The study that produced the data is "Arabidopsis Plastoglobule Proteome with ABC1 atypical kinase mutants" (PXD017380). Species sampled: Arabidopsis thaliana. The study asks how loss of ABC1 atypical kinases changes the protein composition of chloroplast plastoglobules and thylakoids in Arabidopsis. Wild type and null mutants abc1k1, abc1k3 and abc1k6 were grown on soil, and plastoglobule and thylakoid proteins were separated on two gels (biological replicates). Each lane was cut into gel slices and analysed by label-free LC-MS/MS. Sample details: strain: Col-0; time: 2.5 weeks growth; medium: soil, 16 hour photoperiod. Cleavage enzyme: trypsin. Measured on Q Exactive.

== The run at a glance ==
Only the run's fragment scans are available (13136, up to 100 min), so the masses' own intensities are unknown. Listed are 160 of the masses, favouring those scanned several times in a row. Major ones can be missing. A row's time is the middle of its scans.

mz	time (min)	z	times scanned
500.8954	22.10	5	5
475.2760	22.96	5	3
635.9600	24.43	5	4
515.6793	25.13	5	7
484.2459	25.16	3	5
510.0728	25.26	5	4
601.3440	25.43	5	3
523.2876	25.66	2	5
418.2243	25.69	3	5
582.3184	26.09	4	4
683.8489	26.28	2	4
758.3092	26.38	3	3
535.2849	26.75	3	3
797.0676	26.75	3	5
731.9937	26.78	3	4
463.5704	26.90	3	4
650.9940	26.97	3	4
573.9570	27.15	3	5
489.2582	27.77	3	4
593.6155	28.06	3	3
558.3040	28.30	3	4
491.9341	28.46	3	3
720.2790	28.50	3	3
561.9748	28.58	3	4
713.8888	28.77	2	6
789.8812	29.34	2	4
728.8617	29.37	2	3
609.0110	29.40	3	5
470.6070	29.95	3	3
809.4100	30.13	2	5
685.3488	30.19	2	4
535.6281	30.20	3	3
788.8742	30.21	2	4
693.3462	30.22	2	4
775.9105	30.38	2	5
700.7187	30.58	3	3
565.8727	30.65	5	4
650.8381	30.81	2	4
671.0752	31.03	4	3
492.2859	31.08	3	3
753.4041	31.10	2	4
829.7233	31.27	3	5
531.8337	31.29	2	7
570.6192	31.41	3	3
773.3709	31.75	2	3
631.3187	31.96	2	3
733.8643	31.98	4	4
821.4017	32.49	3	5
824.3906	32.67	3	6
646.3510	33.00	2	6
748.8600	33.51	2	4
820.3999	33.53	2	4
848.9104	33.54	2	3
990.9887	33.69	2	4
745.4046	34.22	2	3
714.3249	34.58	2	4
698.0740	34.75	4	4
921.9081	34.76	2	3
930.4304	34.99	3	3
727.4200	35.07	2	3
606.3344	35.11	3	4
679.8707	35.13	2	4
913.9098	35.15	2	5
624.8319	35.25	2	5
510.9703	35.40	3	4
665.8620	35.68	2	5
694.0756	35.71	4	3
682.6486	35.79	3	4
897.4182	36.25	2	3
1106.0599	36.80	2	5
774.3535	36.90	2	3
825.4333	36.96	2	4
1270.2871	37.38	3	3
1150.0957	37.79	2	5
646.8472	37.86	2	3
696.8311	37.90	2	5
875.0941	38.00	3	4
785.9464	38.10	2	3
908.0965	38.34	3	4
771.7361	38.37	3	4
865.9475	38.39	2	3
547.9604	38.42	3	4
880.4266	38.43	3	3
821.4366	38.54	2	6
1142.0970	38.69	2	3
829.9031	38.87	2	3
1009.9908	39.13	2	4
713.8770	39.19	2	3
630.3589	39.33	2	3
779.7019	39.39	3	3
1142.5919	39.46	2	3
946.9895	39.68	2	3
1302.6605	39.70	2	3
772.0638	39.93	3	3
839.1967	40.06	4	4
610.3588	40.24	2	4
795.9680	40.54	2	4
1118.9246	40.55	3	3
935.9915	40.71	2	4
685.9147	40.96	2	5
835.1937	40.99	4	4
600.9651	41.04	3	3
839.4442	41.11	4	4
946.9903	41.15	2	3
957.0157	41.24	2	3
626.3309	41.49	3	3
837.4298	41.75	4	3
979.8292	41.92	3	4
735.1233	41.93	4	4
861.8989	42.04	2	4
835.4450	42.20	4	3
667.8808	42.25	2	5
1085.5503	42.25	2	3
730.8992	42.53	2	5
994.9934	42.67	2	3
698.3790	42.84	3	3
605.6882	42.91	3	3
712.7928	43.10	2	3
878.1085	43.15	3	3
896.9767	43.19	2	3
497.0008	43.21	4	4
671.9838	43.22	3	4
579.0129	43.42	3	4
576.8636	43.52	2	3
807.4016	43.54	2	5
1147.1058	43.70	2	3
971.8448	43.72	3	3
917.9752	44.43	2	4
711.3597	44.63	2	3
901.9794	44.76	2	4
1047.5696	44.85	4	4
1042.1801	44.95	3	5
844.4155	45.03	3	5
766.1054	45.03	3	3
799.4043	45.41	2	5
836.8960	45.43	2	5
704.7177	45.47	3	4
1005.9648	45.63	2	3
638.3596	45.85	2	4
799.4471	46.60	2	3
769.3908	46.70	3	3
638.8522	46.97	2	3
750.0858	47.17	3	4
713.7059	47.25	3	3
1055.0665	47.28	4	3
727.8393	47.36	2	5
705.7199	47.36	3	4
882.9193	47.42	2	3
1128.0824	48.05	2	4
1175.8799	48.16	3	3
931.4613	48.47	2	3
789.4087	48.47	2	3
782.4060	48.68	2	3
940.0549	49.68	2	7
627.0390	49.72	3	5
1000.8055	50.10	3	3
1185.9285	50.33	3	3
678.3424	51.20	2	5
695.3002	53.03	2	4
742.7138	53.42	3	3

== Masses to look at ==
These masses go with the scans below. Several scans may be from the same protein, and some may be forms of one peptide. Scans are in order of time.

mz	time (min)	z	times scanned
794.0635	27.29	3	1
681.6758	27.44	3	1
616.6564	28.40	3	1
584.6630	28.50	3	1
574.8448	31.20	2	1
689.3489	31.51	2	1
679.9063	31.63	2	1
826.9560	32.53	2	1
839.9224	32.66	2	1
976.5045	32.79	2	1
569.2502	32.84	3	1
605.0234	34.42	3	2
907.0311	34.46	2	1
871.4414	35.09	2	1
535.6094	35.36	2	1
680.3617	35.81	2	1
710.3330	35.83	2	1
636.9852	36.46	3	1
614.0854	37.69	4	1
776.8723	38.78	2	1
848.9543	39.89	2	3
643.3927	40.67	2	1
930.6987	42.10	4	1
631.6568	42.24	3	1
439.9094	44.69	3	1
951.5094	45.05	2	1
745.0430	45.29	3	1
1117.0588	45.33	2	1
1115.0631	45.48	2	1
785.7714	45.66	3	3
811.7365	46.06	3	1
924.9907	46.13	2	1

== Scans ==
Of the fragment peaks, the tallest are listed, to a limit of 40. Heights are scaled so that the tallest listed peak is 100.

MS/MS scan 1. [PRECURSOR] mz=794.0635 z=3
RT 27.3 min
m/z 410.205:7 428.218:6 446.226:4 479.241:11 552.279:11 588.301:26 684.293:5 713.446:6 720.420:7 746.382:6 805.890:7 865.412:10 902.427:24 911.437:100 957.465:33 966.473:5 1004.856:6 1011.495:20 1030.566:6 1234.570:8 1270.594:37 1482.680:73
Leading candidate: ASSISIPNKPDPSEPNSAPSEQK (0.90)
Protein: UDP-N-acetylglucosamine--dolichyl-phosphate N-acetylglucosaminephosphotransferase (At2g41490, A0A178VV44)
Assigned peaks: b5-H2O 428.22, b5 446.23, y9++ 479.24, int. PNKPD 552.28, y5 588.30, y15++ 805.89, y17-H2O++ 902.43, y17++ 911.44, y9 957.47, y19++ 1011.50, y12 1270.59, y14 1482.68

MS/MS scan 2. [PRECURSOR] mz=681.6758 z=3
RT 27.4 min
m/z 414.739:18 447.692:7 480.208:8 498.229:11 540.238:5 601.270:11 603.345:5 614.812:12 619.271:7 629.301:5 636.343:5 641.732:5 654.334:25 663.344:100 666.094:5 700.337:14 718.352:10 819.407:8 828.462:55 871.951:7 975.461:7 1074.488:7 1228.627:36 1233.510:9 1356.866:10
Leading candidate: LM[Oxidation]GEATVPPSSEPQNGVVSK (0.90)
Protein: Probable carboxylesterase 12 (CXE12, Q9SMN0)
Assigned peaks: y8++ 414.74, b6-H2O 601.27, y6 603.35, y12++ 614.81, b6 619.27, y13-H2O++ 654.33, y13++ 663.34, b7-H2O 700.34, b7 718.35, y8 828.46, y12 1228.63

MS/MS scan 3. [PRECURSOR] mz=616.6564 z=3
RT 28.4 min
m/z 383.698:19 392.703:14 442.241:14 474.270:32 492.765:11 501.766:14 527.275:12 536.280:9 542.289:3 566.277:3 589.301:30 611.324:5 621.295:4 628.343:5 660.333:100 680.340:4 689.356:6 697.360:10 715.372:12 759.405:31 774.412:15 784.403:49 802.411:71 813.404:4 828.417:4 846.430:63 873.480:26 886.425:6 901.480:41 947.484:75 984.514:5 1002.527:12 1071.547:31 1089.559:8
Leading candidate: RPLSSSSSVTSVADEGIR (0.99)
Protein: hypothetical protein (At4g24805, A0A178UXY1)
Assigned peaks: b8-H2O++ 392.70, b9-H2O++ 442.24, y4 474.27, b10-H2O++ 492.77, b10++ 501.77, b11-H2O++ 536.28, y5 589.30, b6-NH3 611.32, b6 628.34, y6 660.33, b7-H2O 697.36, b7 715.37, y7 759.41, a8 774.41, b8-H2O 784.40, b8 802.41, y8-H2O 828.42, y8 846.43, a9 873.48, b9 901.48, y9 947.48, b10-H2O 984.51, b10 1002.53, b11-H2O 1071.55, b11 1089.56

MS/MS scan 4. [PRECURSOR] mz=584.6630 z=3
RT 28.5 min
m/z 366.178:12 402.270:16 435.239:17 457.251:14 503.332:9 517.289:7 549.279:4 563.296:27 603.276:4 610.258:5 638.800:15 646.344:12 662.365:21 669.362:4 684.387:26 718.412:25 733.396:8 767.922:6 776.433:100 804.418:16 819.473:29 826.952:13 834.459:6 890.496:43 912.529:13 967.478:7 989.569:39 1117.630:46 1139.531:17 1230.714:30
Leading candidate: VTPSHLQVATSQGLSVK (0.99)
Protein: RNA helicase (AT9943_LOCUS9820, A0A7G2EHK8)
Assigned peaks: int. PSHL 435.24, int. PSHLQ 563.30, int. PSHLQV 662.37, y13++ 684.39, y7 718.41, y15-NH3++ 767.92, y15++ 776.43, y8 819.47, y16++ 826.95, y9 890.50, y10 989.57, y11 1117.63, y12 1230.71
Another precursor seems to contribute: LM[Oxidation]DVHGDYSAEDVGVK, 3+, precursor 584.27. Ions: y6 646.34, y8 804.42, y9 967.48, y11 1139.53

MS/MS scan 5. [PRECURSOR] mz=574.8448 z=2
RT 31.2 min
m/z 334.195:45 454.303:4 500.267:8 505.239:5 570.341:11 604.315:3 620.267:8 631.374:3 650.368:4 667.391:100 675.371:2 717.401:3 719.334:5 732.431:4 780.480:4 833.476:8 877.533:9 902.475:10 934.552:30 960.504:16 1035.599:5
Leading candidate: LTGPIPPQIGR (0.99)
Protein: Leucine-rich repeat (LRR) family protein (MFB13.23, F4K217)
Assigned peaks: y6++ 334.20, y5 570.34, y6-NH3 650.37, y6 667.39, y7 780.48, y8 877.53, y9 934.55, y10 1035.60

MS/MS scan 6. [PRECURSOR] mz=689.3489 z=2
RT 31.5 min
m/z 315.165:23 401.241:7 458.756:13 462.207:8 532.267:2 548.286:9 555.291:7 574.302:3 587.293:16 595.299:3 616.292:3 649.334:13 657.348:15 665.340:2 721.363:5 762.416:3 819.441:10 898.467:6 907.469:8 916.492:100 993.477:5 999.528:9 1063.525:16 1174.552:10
Leading candidate: SVQM[Oxidation]PGLTWGASK (0.99)
Protein: Elongation factor 1-beta 1 (At5g12110, Q84WM9)
Assigned peaks: b3 315.17, y9++ 458.76, b4 462.21, y10++ 532.27, y5 548.29, y11-H2O++ 587.29, y6 649.33, prec-CH4SO++ 657.35, y7 762.42, y8 819.44, y9 916.49, y10-CH4SO 999.53, y10 1063.53, y11-NH3 1174.55

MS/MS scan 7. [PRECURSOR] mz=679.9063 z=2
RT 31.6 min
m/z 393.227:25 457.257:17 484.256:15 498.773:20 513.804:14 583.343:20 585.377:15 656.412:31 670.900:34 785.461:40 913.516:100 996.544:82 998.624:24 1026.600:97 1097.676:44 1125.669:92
Leading candidate: RTLTLAEQLVSK (0.99)
Protein: D-amino-acid transaminase, chloroplastic (DAAT, Q8L493)
Assigned peaks: b7++ 393.23, b8++ 457.26, b9++ 513.80, b5 585.38, b6 656.41, prec-H2O++ 670.90, b7 785.46, b8 913.52, b9 1026.60, a10 1097.68, b10 1125.67

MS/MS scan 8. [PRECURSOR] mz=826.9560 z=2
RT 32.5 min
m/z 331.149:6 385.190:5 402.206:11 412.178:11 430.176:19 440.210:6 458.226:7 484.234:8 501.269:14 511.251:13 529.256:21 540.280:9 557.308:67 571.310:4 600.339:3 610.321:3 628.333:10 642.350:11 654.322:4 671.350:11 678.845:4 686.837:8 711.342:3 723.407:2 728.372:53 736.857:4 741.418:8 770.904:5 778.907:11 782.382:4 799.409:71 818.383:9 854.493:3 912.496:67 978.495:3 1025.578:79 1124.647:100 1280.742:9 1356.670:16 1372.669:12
Leading candidate: VASDGVVLLAGNPGQQK (0.99)
Protein: Probable pectin methylesterase CGR3 (CGR3, Q0WPN7)
Assigned peaks: b6-H2O 511.25, y5-NH3 540.28, y5 557.31, a7 600.34, b7-H2O 610.32, b7 628.33, y6-NH3 654.32, y6 671.35, y7-NH3 711.34, b8-H2O 723.41, y7 728.37, b8 741.42, y8-NH3 782.38, y8 799.41, y9 912.50, y10 1025.58, y11 1124.65, y13 1280.74

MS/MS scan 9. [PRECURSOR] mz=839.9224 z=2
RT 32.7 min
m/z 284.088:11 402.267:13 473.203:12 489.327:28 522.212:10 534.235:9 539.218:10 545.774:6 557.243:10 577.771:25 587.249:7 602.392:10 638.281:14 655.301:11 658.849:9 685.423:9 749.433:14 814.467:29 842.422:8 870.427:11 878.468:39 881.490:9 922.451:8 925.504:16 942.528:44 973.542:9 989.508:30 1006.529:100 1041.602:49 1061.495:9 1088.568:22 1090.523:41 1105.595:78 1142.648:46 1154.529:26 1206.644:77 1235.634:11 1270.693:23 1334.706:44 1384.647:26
Leading candidate: TNEQTVQEM[Oxidation]LSLAAK (0.99)
Protein: 26S proteasome non-ATPase regulatory subunit 14 homolog (RPN11, Q9LT08)
Assigned peaks: y4 402.27, b4 473.20, y6 602.39, b6-H2O 655.30, y12-H2O++ 658.85, y7-CH4SO 685.42, y7 749.43, y8-CH4SO 814.47, y8 878.47, y9-CH4SO 942.53, y9-NH3 989.51, y9 1006.53, y10-CH4SO 1041.60, y10-NH3 1088.57, y10 1105.60, y11-CH4SO 1142.65, y11 1206.64, y12 1334.71

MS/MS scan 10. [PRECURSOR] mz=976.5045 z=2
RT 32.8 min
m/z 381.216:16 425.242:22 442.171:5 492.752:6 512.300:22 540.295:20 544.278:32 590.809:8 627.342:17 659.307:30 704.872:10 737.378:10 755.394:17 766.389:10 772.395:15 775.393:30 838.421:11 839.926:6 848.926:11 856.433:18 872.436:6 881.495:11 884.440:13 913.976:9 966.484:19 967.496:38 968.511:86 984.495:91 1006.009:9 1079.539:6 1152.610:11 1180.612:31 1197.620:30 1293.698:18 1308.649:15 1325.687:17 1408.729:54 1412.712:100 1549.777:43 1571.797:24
Leading candidate: LAAFHSQTQPVIDYYAK (0.99)
Protein: Adenylate kinase 4 (ADK1, O82514)
Assigned peaks: y3 381.22, int. PVID 425.24, b9++ 492.75, a5 512.30, b5 540.30, y4 544.28, b11++ 590.81, y5 659.31, b13++ 704.87, b7-H2O 737.38, b7 755.39, y13-H2O++ 766.39, y6 772.40, y13++ 775.39, b8-H2O 838.42, y14-H2O++ 839.93, y14++ 848.93, b8 856.43, y15++ 884.44, b9-H2O 966.48, prec-H2O++ 967.50, y8 968.51, b9 984.50, y9-NH3 1079.54, b11 1180.61, y10 1197.62, b12 1293.70, y11-NH3 1308.65, y11 1325.69, b13 1408.73, y12 1412.71, y13 1549.78, b14 1571.80

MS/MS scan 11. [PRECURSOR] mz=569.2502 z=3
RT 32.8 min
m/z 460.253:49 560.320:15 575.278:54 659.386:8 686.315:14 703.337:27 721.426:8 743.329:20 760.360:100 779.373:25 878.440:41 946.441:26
Leading candidate: ATDIDDEWGQDGVER (0.90)
Protein: Probable plastid-lipid-associated protein 1, chloroplastic (PAP1, O81439)
Assigned peaks: y4 460.25, y5 575.28, y6-NH3 686.32, y6 703.34, y7-NH3 743.33, y7 760.36, y8 946.44

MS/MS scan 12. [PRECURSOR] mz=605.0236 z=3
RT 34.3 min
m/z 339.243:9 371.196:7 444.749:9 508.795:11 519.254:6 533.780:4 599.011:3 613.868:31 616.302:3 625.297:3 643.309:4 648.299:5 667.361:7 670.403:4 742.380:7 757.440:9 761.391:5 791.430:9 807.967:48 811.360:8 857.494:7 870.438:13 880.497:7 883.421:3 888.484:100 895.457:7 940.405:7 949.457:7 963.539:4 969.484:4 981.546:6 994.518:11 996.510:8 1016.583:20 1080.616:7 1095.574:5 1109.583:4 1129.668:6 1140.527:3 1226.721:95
Leading candidate: VVTSSIPIKPPEFATVK (0.99)
Protein: D-amino-acid transaminase, chloroplastic (DAAT, Q8L493)
Assigned peaks: int. PIK 339.24, y8++ 444.75, y9++ 508.80, prec-H2O+++ 599.01, y11++ 613.87, int. PPEFAT 643.31, y12++ 670.40, y14++ 757.44, y7 791.43, y15++ 807.97, y16++ 857.49, y8 888.48, y9 1016.58, y10 1129.67, y11 1226.72

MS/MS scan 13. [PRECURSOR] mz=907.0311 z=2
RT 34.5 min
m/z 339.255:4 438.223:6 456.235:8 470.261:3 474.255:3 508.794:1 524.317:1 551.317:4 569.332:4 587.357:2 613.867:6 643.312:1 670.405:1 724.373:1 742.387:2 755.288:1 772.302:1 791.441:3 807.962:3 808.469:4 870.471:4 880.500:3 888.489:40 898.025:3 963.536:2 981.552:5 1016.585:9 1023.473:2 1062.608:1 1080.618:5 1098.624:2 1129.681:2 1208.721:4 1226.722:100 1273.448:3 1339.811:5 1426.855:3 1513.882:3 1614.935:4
Same neutral mass as scan 12, at another charge and at about the same time. Recurring here: scan 12's y8, y9, y9++, y10, y11, y11++, y12++ and y15++.
Leading candidate: VVTSSIPIKPPEFATVK (0.99)
Protein: D-amino-acid transaminase, chloroplastic (DAAT, Q8L493)
Assigned peaks: b5 474.26, y9++ 508.79, b6-H2O 569.33, b6 587.36, y11++ 613.87, int. PPEFAT 643.31, y12++ 670.41, y7 791.44, y15++ 807.96, y15++ M+1 808.47, y8-H2O 870.47, y8 888.49, prec-H2O++ 898.03, y9 1016.59, y10 1129.68, y11-H2O 1208.72, y11 1226.72, y12 1339.81, y13 1426.86, y14 1513.88, y15 1614.94

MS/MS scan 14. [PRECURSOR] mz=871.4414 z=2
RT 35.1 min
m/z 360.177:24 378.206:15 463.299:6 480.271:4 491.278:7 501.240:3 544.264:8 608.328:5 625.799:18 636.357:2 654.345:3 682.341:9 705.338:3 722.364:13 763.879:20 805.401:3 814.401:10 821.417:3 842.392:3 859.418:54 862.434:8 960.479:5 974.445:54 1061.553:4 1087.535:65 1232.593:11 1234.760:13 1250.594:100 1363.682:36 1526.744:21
Leading candidate: LTYLYLDHNQFTGR at M+1 (0.99)
Protein: Leucine-rich repeat (LRR) family protein (MFB13.23, F4K217)
Assigned peaks: b3 378.21, b4 491.28, y9++ 544.26, y10++ 625.80, b5 654.35, y11++ 682.34, y6-NH3 705.34, y6 722.36, y12++ 763.88, y13-H2O++ 805.40, y13++ 814.40, y7-NH3 842.39, y7 859.42, prec-NH3++ 862.43, y8 974.45, y9 1087.54, y10-H2O 1232.59, y10 1250.59, y11 1363.68, y12 1526.74

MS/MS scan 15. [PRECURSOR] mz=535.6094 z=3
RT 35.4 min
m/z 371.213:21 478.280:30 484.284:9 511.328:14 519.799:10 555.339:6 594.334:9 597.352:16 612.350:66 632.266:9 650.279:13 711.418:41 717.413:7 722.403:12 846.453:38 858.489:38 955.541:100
Leading candidate: VGDSGSFPFVGALHSK (0.90)
Protein: Probable pectin methylesterase CGR3 (CGR3, Q0WPN7)
Assigned peaks: y9++ 478.28, y6-H2O 594.33, y6 612.35, b7-H2O 632.27, b7 650.28, y7 711.42, y8 858.49, y9 955.54

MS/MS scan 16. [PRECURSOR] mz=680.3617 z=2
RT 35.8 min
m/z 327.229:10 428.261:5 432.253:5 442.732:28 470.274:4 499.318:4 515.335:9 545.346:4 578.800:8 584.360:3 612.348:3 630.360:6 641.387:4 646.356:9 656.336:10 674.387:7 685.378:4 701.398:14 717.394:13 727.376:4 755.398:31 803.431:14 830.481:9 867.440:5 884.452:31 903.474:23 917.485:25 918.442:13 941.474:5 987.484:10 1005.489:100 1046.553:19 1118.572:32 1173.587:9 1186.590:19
Leading candidate: AGLISDEEISGLR (0.99)
Protein: Protein TRIGALACTOSYLDIACYLGLYCEROL 3, chloroplastic (TGD3, Q9AT00)
Assigned peaks: y4 432.25, y5 545.35, y6 674.39, y7 803.43, y8 918.44, y9-H2O 987.48, y9 1005.49, y10 1118.57
Another precursor seems to contribute: ALQESLASELAAR, 2+, precursor 679.87. Ions: y6 646.36, y7 717.39, y8 830.48, y10 1046.55

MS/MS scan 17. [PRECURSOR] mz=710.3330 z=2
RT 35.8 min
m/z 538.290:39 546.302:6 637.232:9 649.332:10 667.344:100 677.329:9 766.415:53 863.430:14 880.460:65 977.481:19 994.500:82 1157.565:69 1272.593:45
Leading candidate: FDYNNVEYSLR (0.99)
Protein: Membrane metalloprotease ARASP, chloroplastic (ARASP, O80885)
Assigned peaks: b5-NH3 637.23, y5-H2O 649.33, y5 667.34, y6 766.42, y7-NH3 863.43, y7 880.46, y8-NH3 977.48, y8 994.50, y9 1157.57, y10 1272.59

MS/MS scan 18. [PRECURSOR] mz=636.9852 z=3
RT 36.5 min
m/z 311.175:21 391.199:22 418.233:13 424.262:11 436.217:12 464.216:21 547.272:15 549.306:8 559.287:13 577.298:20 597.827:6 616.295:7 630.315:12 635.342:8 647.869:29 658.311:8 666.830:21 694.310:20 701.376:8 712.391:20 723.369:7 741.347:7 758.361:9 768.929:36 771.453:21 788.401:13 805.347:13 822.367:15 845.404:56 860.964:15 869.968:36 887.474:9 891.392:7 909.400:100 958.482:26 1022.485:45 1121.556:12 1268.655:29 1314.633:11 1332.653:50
Leading candidate: SVNYLPNVLSQM[Oxidation]EAEAK (0.99)
Protein: D-amino-acid transaminase, chloroplastic (DAAT, Q8L493)
Assigned peaks: int. PNV 311.18, int. NYL 391.20, y4 418.23, a4 436.22, b4 464.22, y5 547.27, a5 549.31, b5-H2O 559.29, b5 577.30, y6-CH4SO 630.32, y12-NH3++ 658.31, y12++ 666.83, y6 694.31, y13++ 723.37, b7 788.40, y7-NH3 805.35, y7 822.37, y8-CH4SO 845.40, b8 887.47, y8-H2O 891.39, y8 909.40, y9-CH4SO 958.48, y9 1022.49, y10 1121.56, y12-CH4SO 1268.66, y12-H2O 1314.63, y12 1332.65

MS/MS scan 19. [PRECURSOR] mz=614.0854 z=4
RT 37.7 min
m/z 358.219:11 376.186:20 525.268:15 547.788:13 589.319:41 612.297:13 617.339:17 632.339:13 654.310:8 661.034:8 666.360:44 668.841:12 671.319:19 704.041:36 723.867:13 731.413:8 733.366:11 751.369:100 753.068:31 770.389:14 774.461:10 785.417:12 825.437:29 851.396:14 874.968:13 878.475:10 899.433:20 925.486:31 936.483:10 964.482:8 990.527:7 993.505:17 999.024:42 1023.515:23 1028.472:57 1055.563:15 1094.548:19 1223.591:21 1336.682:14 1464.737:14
Leading candidate: VPFLFTVK[Carbamidomethyl]QLEASGKPESFSGK (0.90)
Protein: Oxygen-evolving enhancer protein 1-2, chloroplastic (PSBO2, Q9S841)
Assigned peaks: y7++ 376.19, y5 525.27, y21++++ 589.32, y12++ 612.30, y6 654.31, y18+++ 666.36, y13++ 668.84, y19+++ 704.04, y14-H2O++ 723.87, y7 751.37, y20+++ 753.07, y21+++ 785.42, y15++ 825.44, y16++ 874.97, y17++ 925.49, y9 936.48, y18++ 999.02, y10 1023.52, y19++ 1055.56, y11 1094.55, y12 1223.59, y13 1336.68, y14 1464.74

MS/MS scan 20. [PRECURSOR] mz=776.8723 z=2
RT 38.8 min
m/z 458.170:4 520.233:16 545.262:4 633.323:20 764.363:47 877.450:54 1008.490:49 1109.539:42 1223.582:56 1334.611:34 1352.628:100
Leading candidate: TVENTMLMLTEDR (0.99)
Protein: Magnesium protoporphyrin IX methyltransferase, chloroplastic (CHLM, Q9SW18)
Assigned peaks: b5 545.26, y5 633.32, y6 764.36, y7 877.45, y8 1008.49, y9 1109.54, y10 1223.58, y11-H2O 1334.61, y11 1352.63

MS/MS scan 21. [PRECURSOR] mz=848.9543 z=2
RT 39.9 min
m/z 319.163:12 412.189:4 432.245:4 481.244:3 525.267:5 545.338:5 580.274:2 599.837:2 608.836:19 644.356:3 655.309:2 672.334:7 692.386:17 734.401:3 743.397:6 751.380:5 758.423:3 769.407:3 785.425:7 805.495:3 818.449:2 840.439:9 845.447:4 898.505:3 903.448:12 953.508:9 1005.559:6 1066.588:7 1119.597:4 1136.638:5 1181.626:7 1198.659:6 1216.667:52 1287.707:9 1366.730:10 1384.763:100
Leading candidate: NPTPAPNEALFLLN[Deamidated]GK (0.95)
Protein: Probable plastid-lipid-associated protein 1, chloroplastic (PAP1, O81439)
Assigned peaks: y3 319.16, y4 432.25, b5 481.24, int. PNEAL 525.27, y5 545.34, int. PAPNEA 580.27, y11-H2O++ 599.84, y11++ 608.84, y12++ 644.36, y6 692.39, y14-H2O++ 734.40, y14++ 743.40, y7 805.50, prec-NH3++ 840.44, y9 1005.56, y10 1119.60, y11-H2O 1198.66, y11 1216.67, y12 1287.71, y13-H2O 1366.73, y13 1384.76

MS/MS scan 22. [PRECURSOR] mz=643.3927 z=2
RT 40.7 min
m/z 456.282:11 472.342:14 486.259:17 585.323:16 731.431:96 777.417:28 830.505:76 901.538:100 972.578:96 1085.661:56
Leading candidate: SILAAVSGDLIVK (0.99)
Protein: Transmembrane protein, putative (DUF2358) (At1g65230, Q8L604)
Assigned peaks: b5 456.28, y7 731.43, y8 830.51, y9 901.54, y10 972.58, y11 1085.66

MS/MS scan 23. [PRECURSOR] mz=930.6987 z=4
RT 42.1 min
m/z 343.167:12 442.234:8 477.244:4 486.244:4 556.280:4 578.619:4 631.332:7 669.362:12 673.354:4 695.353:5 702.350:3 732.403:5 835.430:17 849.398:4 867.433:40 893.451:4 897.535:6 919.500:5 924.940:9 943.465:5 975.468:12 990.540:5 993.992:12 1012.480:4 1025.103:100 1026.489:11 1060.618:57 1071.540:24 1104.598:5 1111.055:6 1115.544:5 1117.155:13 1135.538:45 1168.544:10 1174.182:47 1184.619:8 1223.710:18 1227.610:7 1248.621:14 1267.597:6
Leading candidate: GGQQFLAM[Oxidation]YSSVVDGITTDPAAMVLPLDDHM[Dioxidation]VHR (0.15) or GGQQFLAM[Oxidation]YSSVVDGITTDPAAM[Dioxidation]VLPLDDHMVHR (0.15)
Same sequence; the site is what is uncertain.
Protein: D-amino-acid transaminase, chloroplastic (DAAT, Q8L493), if the peptide is right
Assigned peaks for the leading candidate: y15+++ 578.62, b6 631.33, b7 702.35, b8 849.40, y15++ 867.43, y16++ 924.94, y17++ 975.47, y20++ 1111.06, y21++ 1168.54, b12-H2O 1267.60

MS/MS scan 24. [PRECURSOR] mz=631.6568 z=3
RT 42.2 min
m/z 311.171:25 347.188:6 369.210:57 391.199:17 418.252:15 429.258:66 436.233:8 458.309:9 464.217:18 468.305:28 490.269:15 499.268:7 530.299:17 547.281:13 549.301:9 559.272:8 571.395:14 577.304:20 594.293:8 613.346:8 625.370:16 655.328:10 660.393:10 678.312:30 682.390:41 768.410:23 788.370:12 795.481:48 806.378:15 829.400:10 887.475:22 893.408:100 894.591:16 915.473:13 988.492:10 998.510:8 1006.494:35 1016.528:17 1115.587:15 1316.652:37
Relative to scan 18, the neutral mass is about 15.99 Da lighter. Recurring here: that scan's b4, b5, b8 and y5. Shifted by that mass: that scan's y6 to 678.31, y7 to 806.38, y8 to 893.41, y9 to 1006.49, y12 to 1316.65.
Leading candidate: SVNYLPNVLSQMEAEAK (0.99)
Protein: D-amino-acid transaminase, chloroplastic (DAAT, Q8L493)
Assigned peaks: int. PNV 311.17, y3 347.19, int. NYL 391.20, b4 464.22, int. VNYL 490.27, y5 547.28, b5 577.30, y6 678.31, y7-H2O 788.37, y7 806.38, b8 887.48, y8 893.41, y9-H2O 988.49, y9 1006.49, y12 1316.65

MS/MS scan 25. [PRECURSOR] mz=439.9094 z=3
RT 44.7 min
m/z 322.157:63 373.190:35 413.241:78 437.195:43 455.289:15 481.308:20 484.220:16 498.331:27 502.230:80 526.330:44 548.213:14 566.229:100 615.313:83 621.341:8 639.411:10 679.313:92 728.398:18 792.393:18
Leading candidate: ALLDLLLEDM[Oxidation]R (0.99)
Protein: D-amino-acid transaminase, chloroplastic (DAAT, Q8L493)
Assigned peaks: y2 322.16, b4 413.24, int. LLDL 455.29, a5 498.33, y4-CH4SO 502.23, b5 526.33, y4-H2O 548.21, y4 566.23, y5-CH4SO 615.31, b6 639.41, y5 679.31, y6-CH4SO 728.40, y6 792.39

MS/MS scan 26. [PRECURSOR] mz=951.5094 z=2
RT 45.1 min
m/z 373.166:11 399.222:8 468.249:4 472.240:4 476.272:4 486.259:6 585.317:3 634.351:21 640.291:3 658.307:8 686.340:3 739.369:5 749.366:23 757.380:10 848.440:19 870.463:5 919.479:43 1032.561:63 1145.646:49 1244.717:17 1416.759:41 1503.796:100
Leading candidate: DGLLSGDVILAVDGTELSK (0.99)
Protein: Membrane metalloprotease ARASP, chloroplastic (ARASP, O80885)
Assigned peaks: b4 399.22, b5-H2O 468.25, y4 476.27, b5 486.26, y6 634.35, b7-H2O 640.29, b7 658.31, b8-H2O 739.37, y7 749.37, b8 757.38, y8 848.44, b9 870.46, y9 919.48, y10 1032.56, y11 1145.65, y12 1244.72, y14 1416.76, y15 1503.80

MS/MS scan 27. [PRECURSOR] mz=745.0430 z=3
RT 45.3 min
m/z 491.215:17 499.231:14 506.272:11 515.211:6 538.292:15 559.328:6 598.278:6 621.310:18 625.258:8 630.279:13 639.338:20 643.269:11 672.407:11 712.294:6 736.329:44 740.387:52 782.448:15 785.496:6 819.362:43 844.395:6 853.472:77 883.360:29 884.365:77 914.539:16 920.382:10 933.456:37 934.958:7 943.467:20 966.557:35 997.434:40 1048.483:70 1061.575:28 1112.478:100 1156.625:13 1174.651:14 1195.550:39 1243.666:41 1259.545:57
Leading candidate: FSLPSDNTQSW[Trp->Kynurenin]LLTTYLDK (0.40)
Protein: Probable plastid-lipid-associated protein 1, chloroplastic (PAP1, O81439), if the peptide is right
Assigned peaks: int. PSDNT 515.21, y4 538.29, y5 639.34, int. PSDNTQ 643.27, y6 740.39, b8-H2O 844.40, y7 853.47, y16-NH3++ 934.96, y16++ 943.47, y8 966.56, y9 1156.63, y10 1243.67

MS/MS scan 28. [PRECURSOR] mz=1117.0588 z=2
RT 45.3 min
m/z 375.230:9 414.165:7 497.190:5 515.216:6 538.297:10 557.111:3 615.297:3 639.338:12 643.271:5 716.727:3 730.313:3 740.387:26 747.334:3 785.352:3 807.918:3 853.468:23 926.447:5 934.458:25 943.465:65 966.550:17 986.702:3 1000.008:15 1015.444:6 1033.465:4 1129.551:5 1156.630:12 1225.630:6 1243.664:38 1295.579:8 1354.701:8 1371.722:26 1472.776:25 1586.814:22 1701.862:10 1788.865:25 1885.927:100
Leading candidate: FSLPSDNTQSW[Trp->Kynurenin]LLTTYLDK (0.90)
Protein: Probable plastid-lipid-associated protein 1, chloroplastic (PAP1, O81439)
Assigned peaks: y3 375.23, int. PSDN 414.17, int. PSDNT 515.22, y4 538.30, y5 639.34, int. PSDNTQ 643.27, y6 740.39, y7 853.47, y16-H2O++ 934.46, y16++ 943.47, y8 966.55, y17++ 1000.01, y9 1156.63, y10 1243.66, y11-NH3 1354.70, y11 1371.72, y12 1472.78, y13 1586.81, y14 1701.86, y15 1788.87, y16 1885.93

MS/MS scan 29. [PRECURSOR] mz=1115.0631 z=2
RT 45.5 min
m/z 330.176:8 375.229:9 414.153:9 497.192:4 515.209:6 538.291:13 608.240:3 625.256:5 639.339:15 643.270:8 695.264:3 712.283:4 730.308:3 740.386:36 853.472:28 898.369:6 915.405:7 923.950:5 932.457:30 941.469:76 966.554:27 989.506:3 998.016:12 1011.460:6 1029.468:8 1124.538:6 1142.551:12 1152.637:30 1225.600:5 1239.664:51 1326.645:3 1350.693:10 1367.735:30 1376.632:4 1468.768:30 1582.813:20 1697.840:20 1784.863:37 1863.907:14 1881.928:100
Compared with scan 28, the neutral mass is about 3.99 Da lighter. The peaks in common include scan 28's y3, y4, y5, y6, y7 and y8. Shifted by that mass: scan 28's y9 to 1152.64, y10 to 1239.66, y11 to 1367.74, y12 to 1468.77, y13 to 1582.81.
Leading candidate: FSLPSDNTQSWLLTTYLDK (0.99)
Protein: Probable plastid-lipid-associated protein 1, chloroplastic (PAP1, O81439)
Assigned peaks: b3-H2O 330.18, y3 375.23, int. PSDNT 515.21, y4 538.29, y5 639.34, int. PSDNTQ 643.27, y6 740.39, y7 853.47, y16-H2O++ 932.46, y16++ 941.47, y8 966.55, y17-NH3++ 989.51, y17++ 998.02, y9 1152.64, y10 1239.66, y11-NH3 1350.69, y11 1367.74, b12 1376.63, y12 1468.77, y13 1582.81, y14 1697.84, y15 1784.86, y16-H2O 1863.91, y16 1881.93

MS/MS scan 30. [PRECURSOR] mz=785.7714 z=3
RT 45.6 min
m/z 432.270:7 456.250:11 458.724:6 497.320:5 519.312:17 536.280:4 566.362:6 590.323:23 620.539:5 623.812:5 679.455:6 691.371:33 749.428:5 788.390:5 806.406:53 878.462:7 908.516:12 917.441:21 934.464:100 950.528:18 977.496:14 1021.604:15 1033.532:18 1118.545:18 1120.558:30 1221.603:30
Leading candidate: IDLNPIK[Carbamidomethyl]GLLTSVQDTASSVAR (0.35)
Protein: Probable plastid-lipid-associated protein 1, chloroplastic (PAP1, O81439), if the peptide is right
Assigned peaks: b4 456.25, y9-H2O++ 458.72, b5-NH3 536.28, int. PIK[Carbamidomethyl]GL 566.36, y6 590.32, y7 691.37, y8-H2O 788.39, y8 806.41, b8 908.52, y9-NH3 917.44, y9 934.46, y18++ 950.53, b9 1021.60, y10 1033.53, y11 1120.56, y12 1221.60

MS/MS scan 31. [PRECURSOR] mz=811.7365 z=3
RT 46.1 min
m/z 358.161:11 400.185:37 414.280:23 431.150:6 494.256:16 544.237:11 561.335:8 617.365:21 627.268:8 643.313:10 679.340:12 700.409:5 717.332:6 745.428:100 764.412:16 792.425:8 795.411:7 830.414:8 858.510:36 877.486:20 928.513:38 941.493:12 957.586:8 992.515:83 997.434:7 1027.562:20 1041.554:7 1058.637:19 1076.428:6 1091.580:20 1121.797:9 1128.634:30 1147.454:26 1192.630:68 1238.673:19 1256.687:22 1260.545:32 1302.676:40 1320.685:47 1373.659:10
Leading candidate: [Acetyl]-ATGGAAADLEDVQTVDLM[Oxidation]SELLR (0.90)
Protein: Adenylate kinase 4 (ADK1, O82514)
Assigned peaks: int. DLE 358.16, b5 400.19, y5 617.37, y7 877.49, y8-CH4SO 928.51, y8 992.52, y9 1091.58, y10-CH4SO 1128.63, y10 1192.63, y11-CH4SO 1256.69, y11-H2O 1302.68, y11 1320.69

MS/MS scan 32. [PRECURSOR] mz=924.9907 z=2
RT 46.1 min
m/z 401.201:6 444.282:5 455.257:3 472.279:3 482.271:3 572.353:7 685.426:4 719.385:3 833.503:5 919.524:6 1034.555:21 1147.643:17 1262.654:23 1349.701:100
Leading candidate: LTEGVSDLDSFLQSLPK (0.99)
Protein: Putative BPI/LBP family protein At1g04970 (At1g04970, Q9MAU5)
Assigned peaks: b4 401.20, y4 444.28, y6 685.43, y8 919.52, y9 1034.56, y10 1147.64, y11 1262.65, y12 1349.70

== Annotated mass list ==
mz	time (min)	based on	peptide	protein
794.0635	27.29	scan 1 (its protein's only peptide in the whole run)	ASSISIPNKPDPSEPNSAPSEQK	UDP-N-acetylglucosamine--dolichyl-phosphate N-acetylglucosaminephosphotransferase (A0A178VV44) (rests on one peptide)
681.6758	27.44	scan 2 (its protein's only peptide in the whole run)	LM[Oxidation]GEATVPPSSEPQNGVVSK	CXE12 (rests on one peptide)
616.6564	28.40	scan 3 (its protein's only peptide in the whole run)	RPLSSSSSVTSVADEGIR	hypothetical protein (A0A178UXY1) (rests on one peptide)
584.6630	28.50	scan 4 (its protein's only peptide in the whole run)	VTPSHLQVATSQGLSVK	RNA helicase (A0A7G2EHK8) (rests on one peptide)
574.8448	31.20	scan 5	LTGPIPPQIGR	MFB13.23
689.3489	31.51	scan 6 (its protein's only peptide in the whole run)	SVQM[Oxidation]PGLTWGASK	At5g12110 (rests on one peptide)
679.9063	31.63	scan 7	RTLTLAEQLVSK	DAAT
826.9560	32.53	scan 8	VASDGVVLLAGNPGQQK	CGR3
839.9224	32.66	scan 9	TNEQTVQEM[Oxidation]LSLAAK	RPN11
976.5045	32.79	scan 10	LAAFHSQTQPVIDYYAK	ADK1
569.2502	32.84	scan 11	ATDIDDEWGQDGVER	PAP1
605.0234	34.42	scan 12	VVTSSIPIKPPEFATVK	DAAT
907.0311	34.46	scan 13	VVTSSIPIKPPEFATVK	DAAT
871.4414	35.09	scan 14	LTYLYLDHNQFTGR at M+1	MFB13.23
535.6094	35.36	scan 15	VGDSGSFPFVGALHSK	CGR3
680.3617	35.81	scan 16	AGLISDEEISGLR	TGD3
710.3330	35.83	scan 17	FDYNNVEYSLR	ARASP
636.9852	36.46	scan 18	SVNYLPNVLSQM[Oxidation]EAEAK	DAAT
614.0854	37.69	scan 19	VPFLFTVK[Carbamidomethyl]QLEASGKPESFSGK	PSBO2
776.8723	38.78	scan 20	TVENTMLMLTEDR	CHLM
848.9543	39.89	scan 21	NPTPAPNEALFLLN[Deamidated]GK	PAP1
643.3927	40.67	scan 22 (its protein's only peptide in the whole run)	SILAAVSGDLIVK	Transmembrane protein, putative (DUF2358) (Q8L604) (rests on one peptide)
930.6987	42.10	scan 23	GGQQFLAM[Oxidation]YSSVVDGITTDPAAMVLPLDDHM[Dioxidation]VHR (only a guess)	DAAT, if the peptide is right
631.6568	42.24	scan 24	SVNYLPNVLSQMEAEAK	DAAT
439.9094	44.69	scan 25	ALLDLLLEDM[Oxidation]R	DAAT
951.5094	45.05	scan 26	DGLLSGDVILAVDGTELSK	ARASP
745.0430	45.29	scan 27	FSLPSDNTQSW[Trp->Kynurenin]LLTTYLDK (only a guess)	PAP1, if the peptide is right
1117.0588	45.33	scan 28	FSLPSDNTQSW[Trp->Kynurenin]LLTTYLDK	PAP1
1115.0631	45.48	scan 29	FSLPSDNTQSWLLTTYLDK	PAP1
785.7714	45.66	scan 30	IDLNPIK[Carbamidomethyl]GLLTSVQDTASSVAR (only a guess)	PAP1, if the peptide is right
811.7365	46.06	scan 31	[Acetyl]-ATGGAAADLEDVQTVDLM[Oxidation]SELLR	ADK1
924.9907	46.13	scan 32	LTEGVSDLDSFLQSLPK	At1g04970

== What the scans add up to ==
- Scans 5 and 14: 2 peptides of Leucine-rich repeat (LRR) family protein (MFB13.23, F4K217). These scans cover residues 109-119 and 283-296 of its 339 residues.
- Scans 7, 12, 13, 18, 24 and 25: 4 peptides of D-amino-acid transaminase, chloroplastic (DAAT, Q8L493). These scans cover residues 206-239, 287-298 and 351-361 of its 373 residues. Scan 23 may belong here too.
- Scans 8 and 15: 2 peptides of Probable pectin methylesterase CGR3 (CGR3, Q0WPN7). These scans cover residues 9-24 and 180-196 of its 258 residues.
- Scans 10 and 31: 2 peptides of Adenylate kinase 4 (ADK1, O82514). These scans cover residues 2-24 and 205-221 of its 246 residues.
- Scans 11, 21, 28 and 29: 3 peptides of Probable plastid-lipid-associated protein 1, chloroplastic (PAP1, O81439). These scans cover residues 56-70, 130-145 and 275-293 of its 318 residues. Scans 27 and 30 may belong here too.
- Scans 17 and 26: 2 peptides of Membrane metalloprotease ARASP, chloroplastic (ARASP, O80885). These scans cover residues 131-141 and 227-245 of its 447 residues.